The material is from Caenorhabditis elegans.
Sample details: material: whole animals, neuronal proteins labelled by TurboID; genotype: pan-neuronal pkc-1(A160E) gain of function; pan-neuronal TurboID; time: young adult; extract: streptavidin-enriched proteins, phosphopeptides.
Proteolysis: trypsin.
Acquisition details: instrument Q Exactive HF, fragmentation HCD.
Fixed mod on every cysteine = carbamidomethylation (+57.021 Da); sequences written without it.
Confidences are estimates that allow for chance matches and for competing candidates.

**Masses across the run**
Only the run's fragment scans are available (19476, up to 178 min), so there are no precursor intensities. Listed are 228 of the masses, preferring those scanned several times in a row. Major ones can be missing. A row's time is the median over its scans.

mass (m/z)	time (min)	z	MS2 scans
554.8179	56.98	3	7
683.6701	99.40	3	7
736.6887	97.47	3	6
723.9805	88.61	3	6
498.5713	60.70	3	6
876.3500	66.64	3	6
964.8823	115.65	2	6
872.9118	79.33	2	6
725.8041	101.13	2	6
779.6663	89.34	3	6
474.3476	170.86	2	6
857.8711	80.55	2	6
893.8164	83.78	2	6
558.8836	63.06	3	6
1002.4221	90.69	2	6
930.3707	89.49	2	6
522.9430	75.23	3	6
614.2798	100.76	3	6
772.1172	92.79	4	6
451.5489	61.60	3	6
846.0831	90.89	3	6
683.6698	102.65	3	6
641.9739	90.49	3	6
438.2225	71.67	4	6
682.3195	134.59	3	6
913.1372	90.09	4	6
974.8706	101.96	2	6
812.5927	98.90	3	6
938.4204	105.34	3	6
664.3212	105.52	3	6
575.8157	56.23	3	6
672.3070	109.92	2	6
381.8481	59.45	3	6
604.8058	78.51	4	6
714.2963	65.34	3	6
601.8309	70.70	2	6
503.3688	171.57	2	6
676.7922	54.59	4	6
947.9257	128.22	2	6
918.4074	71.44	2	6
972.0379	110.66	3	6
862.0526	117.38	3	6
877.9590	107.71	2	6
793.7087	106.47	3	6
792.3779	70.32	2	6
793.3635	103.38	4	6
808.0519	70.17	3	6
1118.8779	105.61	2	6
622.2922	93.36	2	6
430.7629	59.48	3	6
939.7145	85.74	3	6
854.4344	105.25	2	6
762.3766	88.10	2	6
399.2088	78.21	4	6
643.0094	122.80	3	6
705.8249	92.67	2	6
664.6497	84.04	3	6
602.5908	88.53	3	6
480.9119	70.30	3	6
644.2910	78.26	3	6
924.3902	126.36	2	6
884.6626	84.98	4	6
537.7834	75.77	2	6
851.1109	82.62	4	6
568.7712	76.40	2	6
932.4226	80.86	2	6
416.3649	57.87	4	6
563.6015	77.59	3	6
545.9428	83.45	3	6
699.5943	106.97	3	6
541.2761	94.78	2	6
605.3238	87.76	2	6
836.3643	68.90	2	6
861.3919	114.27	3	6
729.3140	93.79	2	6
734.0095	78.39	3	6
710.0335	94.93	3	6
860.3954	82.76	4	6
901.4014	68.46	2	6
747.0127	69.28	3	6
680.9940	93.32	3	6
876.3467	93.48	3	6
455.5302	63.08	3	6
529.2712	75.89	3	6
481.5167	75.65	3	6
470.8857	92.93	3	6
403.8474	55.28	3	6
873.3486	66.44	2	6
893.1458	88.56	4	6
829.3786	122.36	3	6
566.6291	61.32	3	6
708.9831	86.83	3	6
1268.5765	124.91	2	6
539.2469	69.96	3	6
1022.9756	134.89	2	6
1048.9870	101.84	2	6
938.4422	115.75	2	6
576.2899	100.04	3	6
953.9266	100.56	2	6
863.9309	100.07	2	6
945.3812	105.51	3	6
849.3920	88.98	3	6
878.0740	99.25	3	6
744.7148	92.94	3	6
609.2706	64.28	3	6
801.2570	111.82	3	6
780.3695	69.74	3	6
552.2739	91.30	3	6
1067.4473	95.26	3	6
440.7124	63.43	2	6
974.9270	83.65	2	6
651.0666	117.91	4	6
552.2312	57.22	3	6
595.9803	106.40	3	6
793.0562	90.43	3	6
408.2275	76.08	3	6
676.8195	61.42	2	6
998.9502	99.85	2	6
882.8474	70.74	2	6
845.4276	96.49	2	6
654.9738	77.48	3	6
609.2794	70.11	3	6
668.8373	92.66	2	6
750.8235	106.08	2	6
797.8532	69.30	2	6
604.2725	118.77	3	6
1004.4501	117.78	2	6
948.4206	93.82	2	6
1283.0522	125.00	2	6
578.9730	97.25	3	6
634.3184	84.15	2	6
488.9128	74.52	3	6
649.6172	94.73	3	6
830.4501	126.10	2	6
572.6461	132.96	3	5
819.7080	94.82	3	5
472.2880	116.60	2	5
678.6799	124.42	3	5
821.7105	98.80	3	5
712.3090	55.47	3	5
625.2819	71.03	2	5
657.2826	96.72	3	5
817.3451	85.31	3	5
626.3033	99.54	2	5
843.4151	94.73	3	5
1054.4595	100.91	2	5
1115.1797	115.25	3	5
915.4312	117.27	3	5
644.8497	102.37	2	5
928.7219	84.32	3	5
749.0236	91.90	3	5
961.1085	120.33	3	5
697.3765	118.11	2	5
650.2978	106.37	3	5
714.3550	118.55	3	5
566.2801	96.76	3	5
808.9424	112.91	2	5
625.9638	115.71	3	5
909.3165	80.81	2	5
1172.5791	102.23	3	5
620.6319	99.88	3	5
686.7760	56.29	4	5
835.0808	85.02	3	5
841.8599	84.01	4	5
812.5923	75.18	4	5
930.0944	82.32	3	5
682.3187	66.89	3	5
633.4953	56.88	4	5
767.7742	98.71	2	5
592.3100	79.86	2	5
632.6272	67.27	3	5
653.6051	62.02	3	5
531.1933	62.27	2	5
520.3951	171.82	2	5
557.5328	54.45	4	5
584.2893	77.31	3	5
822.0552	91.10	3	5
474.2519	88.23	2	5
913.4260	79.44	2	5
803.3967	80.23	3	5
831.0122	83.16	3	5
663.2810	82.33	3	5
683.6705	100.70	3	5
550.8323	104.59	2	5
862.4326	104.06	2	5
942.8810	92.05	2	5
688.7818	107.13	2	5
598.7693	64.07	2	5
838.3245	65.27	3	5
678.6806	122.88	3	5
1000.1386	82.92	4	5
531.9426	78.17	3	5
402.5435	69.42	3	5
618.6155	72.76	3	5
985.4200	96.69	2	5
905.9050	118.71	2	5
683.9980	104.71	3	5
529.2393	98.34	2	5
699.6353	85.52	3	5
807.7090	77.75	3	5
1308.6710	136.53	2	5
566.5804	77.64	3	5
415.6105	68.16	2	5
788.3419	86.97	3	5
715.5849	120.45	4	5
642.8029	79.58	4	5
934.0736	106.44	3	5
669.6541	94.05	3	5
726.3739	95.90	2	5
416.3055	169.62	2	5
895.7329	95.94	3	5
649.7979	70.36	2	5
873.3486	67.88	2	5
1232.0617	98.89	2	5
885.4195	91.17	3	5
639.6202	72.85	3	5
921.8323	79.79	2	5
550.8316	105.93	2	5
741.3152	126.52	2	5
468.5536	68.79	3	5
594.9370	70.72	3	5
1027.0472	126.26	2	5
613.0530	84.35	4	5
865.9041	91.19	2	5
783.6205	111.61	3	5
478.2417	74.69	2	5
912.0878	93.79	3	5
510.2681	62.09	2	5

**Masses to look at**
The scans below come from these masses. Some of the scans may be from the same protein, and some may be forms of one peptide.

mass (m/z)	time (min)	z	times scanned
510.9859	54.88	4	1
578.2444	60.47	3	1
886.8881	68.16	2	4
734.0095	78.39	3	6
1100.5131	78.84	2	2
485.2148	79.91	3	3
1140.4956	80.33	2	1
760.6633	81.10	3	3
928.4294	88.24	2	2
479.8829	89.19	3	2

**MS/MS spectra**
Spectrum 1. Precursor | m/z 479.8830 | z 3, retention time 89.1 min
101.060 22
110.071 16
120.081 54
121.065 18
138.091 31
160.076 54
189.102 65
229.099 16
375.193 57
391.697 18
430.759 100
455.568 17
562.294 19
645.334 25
Interpreted peaks:
Imm-H 110.071
Imm-F 120.081
y10^3+ 375.193
y7^2+ 391.697
y10^2+ 562.294
y6 645.334
Match: S(ph)FPMIHGGQEVR (confidence 0.90)
From: Sodium/calcium exchanger membrane region domain-containing protein (ncx-5, G5EC02)

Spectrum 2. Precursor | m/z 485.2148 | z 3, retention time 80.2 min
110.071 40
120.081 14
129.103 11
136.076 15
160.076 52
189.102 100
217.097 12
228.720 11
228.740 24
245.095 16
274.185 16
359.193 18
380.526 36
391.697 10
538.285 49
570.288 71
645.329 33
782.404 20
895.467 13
Compared with scan 1, this peptide measures about 16.00 Da heavier. Shared peaks include that scan's y6 and y7^2+. Shifted by that mass, divided by the ion's charge: scan 1's y10^2+ to 570.288, y10^3+ to 380.526.
Interpreted peaks:
Imm-H 110.071
Imm-F 120.081
b2-H3PO4 217.097
internal-PM(ox) 245.095
y2 274.185
y10^3+ 380.526
y7^2+ 391.697
y10-CH4SO^2+ 538.285
y10^2+ 570.288
y6 645.329
y8 895.467
Match: S(ph)FPM(ox)IHGGQEVR (confidence 0.90)
From: Sodium/calcium exchanger membrane region domain-containing protein (ncx-5, G5EC02)

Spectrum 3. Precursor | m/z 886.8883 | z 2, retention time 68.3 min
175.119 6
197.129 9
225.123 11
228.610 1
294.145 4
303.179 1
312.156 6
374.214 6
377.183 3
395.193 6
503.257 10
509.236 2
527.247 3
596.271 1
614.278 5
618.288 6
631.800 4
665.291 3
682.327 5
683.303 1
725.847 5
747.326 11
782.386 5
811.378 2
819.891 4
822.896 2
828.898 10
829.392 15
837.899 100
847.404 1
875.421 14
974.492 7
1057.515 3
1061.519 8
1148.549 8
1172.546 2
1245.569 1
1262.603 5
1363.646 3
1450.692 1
Interpreted peaks:
y1 175.119
b2-H3PO4 225.123
y2 303.179
b3-H3PO4 312.156
y3 374.214
y4 503.257
b5-H3PO4 527.247
b6-H3PO4 614.278
y5 618.288
y11^2+ 631.800
y12^2+ 682.327
y13^2+ 725.847
y6 747.326
y14^2+ 782.386
parent-H3PO4^2+ 837.899
y7 875.421
y8 974.492
b10-H3PO4 1057.515
y9 1061.519
y10 1148.549
b11-H3PO4 1172.546
y11-NH3 1245.569
y11 1262.603
y12 1363.646
y13 1450.692
Match: (ac)-S(ph)LSTNSSVKEDEAQR (confidence 0.99)
From: Protein kinase C-like 2 (pkc-2, P90980)

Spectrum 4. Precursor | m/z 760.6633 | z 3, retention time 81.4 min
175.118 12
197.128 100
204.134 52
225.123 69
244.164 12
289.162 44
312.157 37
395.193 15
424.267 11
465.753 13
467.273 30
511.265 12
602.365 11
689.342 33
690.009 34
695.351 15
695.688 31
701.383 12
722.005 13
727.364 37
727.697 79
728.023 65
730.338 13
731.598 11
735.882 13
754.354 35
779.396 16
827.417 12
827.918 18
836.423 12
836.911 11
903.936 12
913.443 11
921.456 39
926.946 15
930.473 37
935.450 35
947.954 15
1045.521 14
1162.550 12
Interpreted peaks:
y2 204.134
b2-H3PO4 225.123
b3-H3PO4 312.157
y8^2+ 465.753
y5 602.365
y12^2+ 701.383
y13-H3PO4^2+ 735.882
y14-H3PO4^2+ 779.396
y15-H3PO4^2+ 836.423
y17-H3PO4^2+ 930.473
y9 1045.521
Match: (ac)-S(ph)LSTNSS(ph)VKEDEAQRIEGK (confidence 0.80); else (ac)-SLS(ph)TNSS(ph)VKEDEAQRIEGK (confidence 0.10)
From: Protein kinase C-like 2 (pkc-2, P90980)

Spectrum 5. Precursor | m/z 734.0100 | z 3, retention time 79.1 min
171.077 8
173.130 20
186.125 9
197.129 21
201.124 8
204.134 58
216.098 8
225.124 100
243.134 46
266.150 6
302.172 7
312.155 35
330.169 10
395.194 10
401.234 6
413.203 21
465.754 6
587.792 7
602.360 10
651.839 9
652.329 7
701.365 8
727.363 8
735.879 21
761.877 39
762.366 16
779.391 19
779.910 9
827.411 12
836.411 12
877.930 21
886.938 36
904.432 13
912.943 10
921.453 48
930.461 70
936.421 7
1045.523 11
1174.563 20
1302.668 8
Against scan 3, the neutral mass is about 427.25 Da heavier. Shifted by that mass: scan 3's y1 to 602.360 (y5 here), y5 to 1045.523 (y9 here), y6 to 1174.563 (y10 here), y7 to 1302.668 (y11 here).
Interpreted peaks:
internal-LS-CO 173.130
y2-H2O 186.125
internal-LS 201.124
y2 204.134
internal-TN 216.098
b2-H2O 225.124
b2 243.134
a3 302.172
b3-H2O 312.155
b3 330.169
y7^2+ 401.234
b4-H2O 413.203
y8^2+ 465.754
y10^2+ 587.792
y5 602.360
y11^2+ 651.839
y12^2+ 701.365
y13-H3PO4^2+ 735.879
y14-H3PO4^2+ 779.391
y15-H3PO4^2+ 836.411
y16-H3PO4^2+ 886.938
y17-H3PO4^2+ 930.461
y9 1045.523
y10 1174.563
y11 1302.668
Match: (ac)-SLSTNSS(ph)VKEDEAQRIEGK (confidence 0.95)
From: Protein kinase C-like 2 (pkc-2, P90980)

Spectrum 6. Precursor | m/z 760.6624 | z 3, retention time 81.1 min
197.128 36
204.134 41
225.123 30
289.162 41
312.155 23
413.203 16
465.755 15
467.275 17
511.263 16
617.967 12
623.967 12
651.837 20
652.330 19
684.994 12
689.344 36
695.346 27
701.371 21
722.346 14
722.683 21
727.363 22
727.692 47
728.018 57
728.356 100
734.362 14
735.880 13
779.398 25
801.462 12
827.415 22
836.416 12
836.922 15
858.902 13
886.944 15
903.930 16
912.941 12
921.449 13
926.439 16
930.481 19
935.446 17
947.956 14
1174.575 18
Compared with scan 5, this peptide measures about 79.96 Da heavier. Recurring here: that scan's y2, y8^2+, y10, y11^2+ and y12^2+.
Interpreted peaks:
y2 204.134
b2-H3PO4 225.123
b3-H3PO4 312.155
b4-H3PO4 413.203
y8^2+ 465.755
y11^2+ 651.837
y12^2+ 701.371
y13-H3PO4^2+ 735.880
y14-H3PO4^2+ 779.398
y7 801.462
y15-H3PO4^2+ 836.416
y15-H3PO4^2+ isotope 836.922
y16-H3PO4^2+ 886.944
y10 1174.575
Match: (ac)-S(ph)LSTNSS(ph)VKEDEAQRIEGK (confidence 0.55); else (ac)-SLS(ph)TNSS(ph)VKEDEAQRIEGK (confidence 0.30); else (ac)-S(ph)LSTNS(ph)SVKEDEAQRIEGK (confidence 0.05)
From: Protein kinase C-like 2 (pkc-2, P90980)

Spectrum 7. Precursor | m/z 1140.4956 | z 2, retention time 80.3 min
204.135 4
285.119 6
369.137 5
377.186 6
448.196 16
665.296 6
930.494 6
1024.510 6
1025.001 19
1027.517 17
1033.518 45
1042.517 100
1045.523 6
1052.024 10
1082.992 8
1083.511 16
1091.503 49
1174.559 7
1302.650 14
Interpreted peaks:
y2 204.135
y8 930.494
y9-H2O 1027.517
y9 1045.523
parent-H3PO4^2+ 1091.503
y10 1174.559
y11 1302.650
Match: (ac)-S(ph)LSTNS(ph)SVKEDEAQRIEGK (confidence 0.15); else (ac)-S(ph)LS(ph)TNSSVKEDEAQRIEGK (confidence 0.15); else (ac)-S(ph)LSTNSS(ph)VKEDEAQRIEGK (confidence 0.10); else (ac)-S(ph)LST(ph)NSSVKEDEAQRIEGK (confidence 0.10)
From: Protein kinase C-like 2 (pkc-2, P90980), if the peptide is right

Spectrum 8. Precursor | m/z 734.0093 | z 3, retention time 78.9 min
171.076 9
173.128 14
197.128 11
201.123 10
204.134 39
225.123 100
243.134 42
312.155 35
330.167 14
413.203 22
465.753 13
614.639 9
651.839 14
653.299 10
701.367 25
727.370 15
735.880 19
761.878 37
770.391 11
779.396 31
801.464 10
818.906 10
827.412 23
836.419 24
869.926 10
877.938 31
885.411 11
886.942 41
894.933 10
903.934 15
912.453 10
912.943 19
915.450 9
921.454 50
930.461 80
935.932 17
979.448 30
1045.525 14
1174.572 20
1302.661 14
The same precursor as scan 5 and at about the same time. Recurring here: that scan's b3, y2, y8^2+, y9, y10, y11, y11^2+ and y12^2+.
Interpreted peaks:
internal-LS-CO 173.128
internal-LS 201.123
y2 204.134
b2-H2O 225.123
b2 243.134
b3-H2O 312.155
b3 330.167
b4-H2O 413.203
y8^2+ 465.753
y11^2+ 651.839
y17^3+ 653.299
y12^2+ 701.367
y13-H3PO4^2+ 735.880
y14-H3PO4^2+ 779.396
y7 801.464
y15-H3PO4^2+ 836.419
y15^2+ 885.411
y16-H3PO4^2+ 886.942
y17-H3PO4^2+ 930.461
y16^2+ 935.932
y17^2+ 979.448
y9 1045.525
y10 1174.572
y11 1302.661
Match: (ac)-SLSTNSS(ph)VKEDEAQRIEGK (confidence 0.95)
From: Protein kinase C-like 2 (pkc-2, P90980)

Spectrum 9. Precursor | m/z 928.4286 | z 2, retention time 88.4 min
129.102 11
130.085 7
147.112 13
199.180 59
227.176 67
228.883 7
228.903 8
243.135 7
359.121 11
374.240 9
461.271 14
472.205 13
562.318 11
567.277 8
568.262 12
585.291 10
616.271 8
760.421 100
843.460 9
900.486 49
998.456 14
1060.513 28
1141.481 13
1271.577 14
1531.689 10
Interpreted peaks:
y1-H2O 129.102
y1-NH3 130.085
y1 147.112
a2 199.180
b2 227.176
internal-LE 243.135
internal-END 359.121
y3 374.240
y4 461.271
internal-LEND 472.205
y5 562.318
b5-H2O 567.277
b5-NH3 568.262
b5 585.291
y7 760.421
y8-H3PO4 843.460
y9-H3PO4 900.486
y9 998.456
y10-H3PO4 1060.513
y10-NH3 1141.481
y11 1271.577
y14-H3PO4 1531.689
Match: ILENDLCGT(ph)PTTSNLK (confidence 0.99)
From: CEntrosomal Protein (ccep-135, Q9N5N7)

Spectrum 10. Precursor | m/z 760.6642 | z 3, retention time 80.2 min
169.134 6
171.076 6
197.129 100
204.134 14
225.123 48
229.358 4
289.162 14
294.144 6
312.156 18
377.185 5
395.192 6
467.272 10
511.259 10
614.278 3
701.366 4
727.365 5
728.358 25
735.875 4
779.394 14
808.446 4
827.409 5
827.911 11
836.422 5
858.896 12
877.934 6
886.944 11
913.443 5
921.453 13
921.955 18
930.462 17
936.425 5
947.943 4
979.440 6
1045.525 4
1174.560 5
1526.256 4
Relative to scan 5, this peptide measures about 79.96 Da heavier. The peaks in common include that scan's y2, y9, y10 and y12^2+.
Interpreted peaks:
y2 204.134
b2-H3PO4 225.123
b3-H3PO4 312.156
b6-H3PO4 614.278
y12^2+ 701.366
y13-H3PO4^2+ 735.875
y14-H3PO4^2+ 779.394
y15-H3PO4^2+ 836.422
y16-H3PO4^2+ 886.944
y17-H3PO4^2+ 930.462
y17^2+ 979.440
y9 1045.525
y10 1174.560
Match: (ac)-S(ph)LSTNSS(ph)VKEDEAQRIEGK (confidence 0.95)
From: Protein kinase C-like 2 (pkc-2, P90980)

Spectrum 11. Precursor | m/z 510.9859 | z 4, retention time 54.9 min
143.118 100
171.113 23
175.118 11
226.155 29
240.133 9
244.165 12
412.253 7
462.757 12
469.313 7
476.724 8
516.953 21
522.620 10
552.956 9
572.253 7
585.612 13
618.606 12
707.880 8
Interpreted peaks:
a2 143.118
b2 171.113
y2-H2O 226.155
y2 244.165
y7^2+ 412.253
y4 469.313
y12^2+ 707.880
Match: AVECS(ph)PQKAS(ph)PEKPKPK (confidence 0.85)
From: DNA polymerase delta subunit 3 (CELE_R04F11.3, Q21730)

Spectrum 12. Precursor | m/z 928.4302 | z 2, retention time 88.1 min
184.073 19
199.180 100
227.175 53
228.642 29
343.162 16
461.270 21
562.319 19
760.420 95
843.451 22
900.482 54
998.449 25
Same precursor as scan 9 and at about the same time. The peaks in common include scan 9's b2, y4, y5, y7 and y9.
Interpreted peaks:
a2 199.180
b2 227.175
internal-NDL 343.162
y4 461.270
y5 562.319
y7 760.420
y8-H3PO4 843.451
y9-H3PO4 900.482
y9 998.449
Match: ILENDLCGT(ph)PTTSNLK (confidence 0.90)
From: CEntrosomal Protein (ccep-135, Q9N5N7)

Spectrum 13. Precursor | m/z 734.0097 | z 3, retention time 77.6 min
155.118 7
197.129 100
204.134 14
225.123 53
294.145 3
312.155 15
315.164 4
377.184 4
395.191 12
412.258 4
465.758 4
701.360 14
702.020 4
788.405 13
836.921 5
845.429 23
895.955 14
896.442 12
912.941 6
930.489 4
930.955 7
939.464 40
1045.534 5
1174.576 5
The same precursor as scan 5. A modification may sit on another residue here, which would move the fragments between the two sites. Shared peaks include that scan's y2, y8^2+, y9, y10 and y12^2+.
Interpreted peaks:
y2 204.134
b2-H3PO4 225.123
b3-H3PO4 312.155
y3-H2O 315.164
y8^2+ 465.758
y12^2+ 701.360
y14^2+ 788.405
y15-NH3^2+ 836.921
y15^2+ 845.429
y16^2+ 895.955
y8 930.489
y17-NH3^2+ 930.955
y17^2+ 939.464
y9 1045.534
y10 1174.576
Match: (ac)-S(ph)LSTNSSVKEDEAQRIEGK (confidence 0.95); else (ac)-SLS(ph)TNSSVKEDEAQRIEGK (confidence 0.05)
From: Protein kinase C-like 2 (pkc-2, P90980)

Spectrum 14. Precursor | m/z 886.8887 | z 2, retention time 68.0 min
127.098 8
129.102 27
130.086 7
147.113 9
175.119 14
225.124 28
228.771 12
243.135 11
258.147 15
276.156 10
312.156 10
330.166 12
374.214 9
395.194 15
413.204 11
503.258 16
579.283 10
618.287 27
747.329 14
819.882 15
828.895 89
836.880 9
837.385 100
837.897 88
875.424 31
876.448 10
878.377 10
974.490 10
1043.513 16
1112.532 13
Same precursor as scan 3 and at about the same time. A modification may sit on another residue here, which would move the fragments between the two sites. The peaks in common include that scan's y1, y3, y4, y5, y6, y7 and y8.
Interpreted peaks:
y1 175.119
b2-H2O 225.124
b2 243.135
internal-KE 258.147
b3-H2O 312.156
b3 330.166
y3 374.214
b4-H2O 413.204
y4 503.258
y5 618.287
y6 747.329
parent-H3PO4^2+ 837.897
y7 875.424
parent-NH3^2+ 878.377
y8 974.490
y9-H3PO4 1043.513
Match: (ac)-SLSTNSS(ph)VKEDEAQR (confidence 0.85); else (ac)-SLSTNS(ph)SVKEDEAQR (confidence 0.05)
From: Protein kinase C-like 2 (pkc-2, P90980)

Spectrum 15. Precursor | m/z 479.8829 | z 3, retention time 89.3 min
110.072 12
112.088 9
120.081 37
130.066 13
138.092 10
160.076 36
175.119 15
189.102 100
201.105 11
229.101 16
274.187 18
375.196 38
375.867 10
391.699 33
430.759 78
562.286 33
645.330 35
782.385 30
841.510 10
Same precursor as scan 1 and at about the same time. The peaks in common include scan 1's y6, y7^2+, y10^2+ and y10^3+.
Interpreted peaks:
Imm-H 110.072
Imm-R-NH3 112.088
Imm-F 120.081
y1 175.119
y2 274.187
y10^3+ 375.196
y7^2+ 391.699
y10^2+ 562.286
y6 645.330
y7 782.385
Match: S(ph)FPMIHGGQEVR (confidence 0.90)
From: Sodium/calcium exchanger membrane region domain-containing protein (ncx-5, G5EC02)

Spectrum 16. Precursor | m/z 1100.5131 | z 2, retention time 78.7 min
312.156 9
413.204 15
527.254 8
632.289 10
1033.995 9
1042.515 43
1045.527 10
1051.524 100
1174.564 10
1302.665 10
Interpreted peaks:
b3-H3PO4 312.156
b4-H3PO4 413.204
b5-H3PO4 527.254
y9 1045.527
parent-H3PO4^2+ 1051.524
y10 1174.564
y11 1302.665
Match: (ac)-SLS(ph)TNSSVKEDEAQRIEGK (confidence 0.35); else (ac)-SLSTNSS(ph)VKEDEAQRIEGK (confidence 0.20); else (ac)-S(ph)LSTNSSVKEDEAQRIEGK (confidence 0.15); else (ac)-SLST(ph)NSSVKEDEAQRIEGK (confidence 0.10)
From: Protein kinase C-like 2 (pkc-2, P90980)

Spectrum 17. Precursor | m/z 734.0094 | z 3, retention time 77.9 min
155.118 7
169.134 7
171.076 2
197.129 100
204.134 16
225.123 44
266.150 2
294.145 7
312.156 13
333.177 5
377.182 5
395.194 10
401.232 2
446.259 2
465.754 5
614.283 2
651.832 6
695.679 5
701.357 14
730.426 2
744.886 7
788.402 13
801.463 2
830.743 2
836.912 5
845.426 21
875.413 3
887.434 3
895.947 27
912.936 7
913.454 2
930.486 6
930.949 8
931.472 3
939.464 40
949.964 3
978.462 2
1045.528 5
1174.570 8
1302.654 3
Same precursor as scan 8. A modification may sit on another residue here, which would move the fragments between the two sites. Shared peaks include scan 8's y2, y7, y8^2+, y9, y10, y11 and y11^2+.
Interpreted peaks:
y2 204.134
b2-H3PO4 225.123
b3-H3PO4 312.156
y3 333.177
y7^2+ 401.232
y4 446.259
y8^2+ 465.754
b6-H3PO4 614.283
y11^2+ 651.832
y6 730.426
y13^2+ 744.886
y14^2+ 788.402
y7 801.463
y15-NH3^2+ 836.912
y15^2+ 845.426
y16-NH3^2+ 887.434
y16^2+ 895.947
y17-NH3^2+ 930.949
y17^2+ 939.464
b17-H3PO4^2+ 949.964
b18-H3PO4^2+ 978.462
y9 1045.528
y10 1174.570
y11 1302.654
Match: (ac)-S(ph)LSTNSSVKEDEAQRIEGK (confidence 0.98)
From: Protein kinase C-like 2 (pkc-2, P90980)

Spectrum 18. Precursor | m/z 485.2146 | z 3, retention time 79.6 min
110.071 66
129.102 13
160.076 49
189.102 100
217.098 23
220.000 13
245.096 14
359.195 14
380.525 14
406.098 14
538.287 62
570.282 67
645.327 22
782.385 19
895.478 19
The same precursor as scan 2. The peaks in common include scan 2's y6, y8, y10^2+ and y10^3+.
Interpreted peaks:
Imm-H 110.071
b2-H3PO4 217.098
internal-PM(ox) 245.096
y10^3+ 380.525
y10-CH4SO^2+ 538.287
y10^2+ 570.282
y6 645.327
y7 782.385
y8 895.478
Match: S(ph)FPM(ox)IHGGQEVR (confidence 0.90)
From: Sodium/calcium exchanger membrane region domain-containing protein (ncx-5, G5EC02)

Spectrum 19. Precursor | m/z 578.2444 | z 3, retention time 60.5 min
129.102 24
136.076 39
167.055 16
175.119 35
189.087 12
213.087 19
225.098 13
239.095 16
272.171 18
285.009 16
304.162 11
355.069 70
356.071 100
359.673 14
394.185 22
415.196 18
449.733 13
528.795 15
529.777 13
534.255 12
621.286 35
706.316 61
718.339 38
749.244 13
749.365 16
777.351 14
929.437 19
Interpreted peaks:
Imm-Y 136.076
y1 175.119
internal-ST 189.087
y2 304.162
y6^2+ 359.673
y7-H3PO4^2+ 394.185
b3 415.196
y4 534.255
y5 621.286
b5 706.316
y6 718.339
a6 749.365
b6 777.351
y9-H3PO4 929.437
Match: REEYQAAS(ph)PSTEER (confidence 0.99)
From: Glycogenin-1 (gyg-1, H2KYQ5)

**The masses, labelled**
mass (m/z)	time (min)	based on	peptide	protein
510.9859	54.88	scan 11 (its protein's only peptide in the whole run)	AVECS(ph)PQKAS(ph)PEKPKPK	DNA polymerase delta subunit 3 (Q21730) (rests on one peptide)
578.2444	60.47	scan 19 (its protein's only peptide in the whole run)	REEYQAAS(ph)PSTEER	gyg-1 (rests on one peptide)
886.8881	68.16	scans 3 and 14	(ac)-S(ph)LSTNSSVKEDEAQR	pkc-2
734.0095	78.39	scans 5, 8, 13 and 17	(ac)-S(ph)LSTNSSVKEDEAQRIEGK	pkc-2
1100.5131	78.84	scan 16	(ac)-SLS(ph)TNSSVKEDEAQRIEGK (site uncertain)	pkc-2
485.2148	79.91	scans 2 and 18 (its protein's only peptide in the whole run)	S(ph)FPM(ox)IHGGQEVR	ncx-5 (rests on one peptide)
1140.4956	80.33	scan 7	(ac)-S(ph)LSTNS(ph)SVKEDEAQRIEGK (only a guess)	pkc-2, if the peptide is right
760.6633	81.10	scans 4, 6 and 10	(ac)-S(ph)LSTNSS(ph)VKEDEAQRIEGK	pkc-2
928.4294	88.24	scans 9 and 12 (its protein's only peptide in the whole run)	ILENDLCGT(ph)PTTSNLK	ccep-135 (rests on one peptide)
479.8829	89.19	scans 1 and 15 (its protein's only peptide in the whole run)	S(ph)FPMIHGGQEVR	ncx-5 (rests on one peptide)

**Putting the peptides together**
- Scans 3, 4, 5, 6, 8, 10, 13, 14, 16 and 17: 2 peptides of Protein kinase C-like 2 (pkc-2, P90980). These scans cover residues 2-20 of its 682 residues. Scan 7 may belong here too.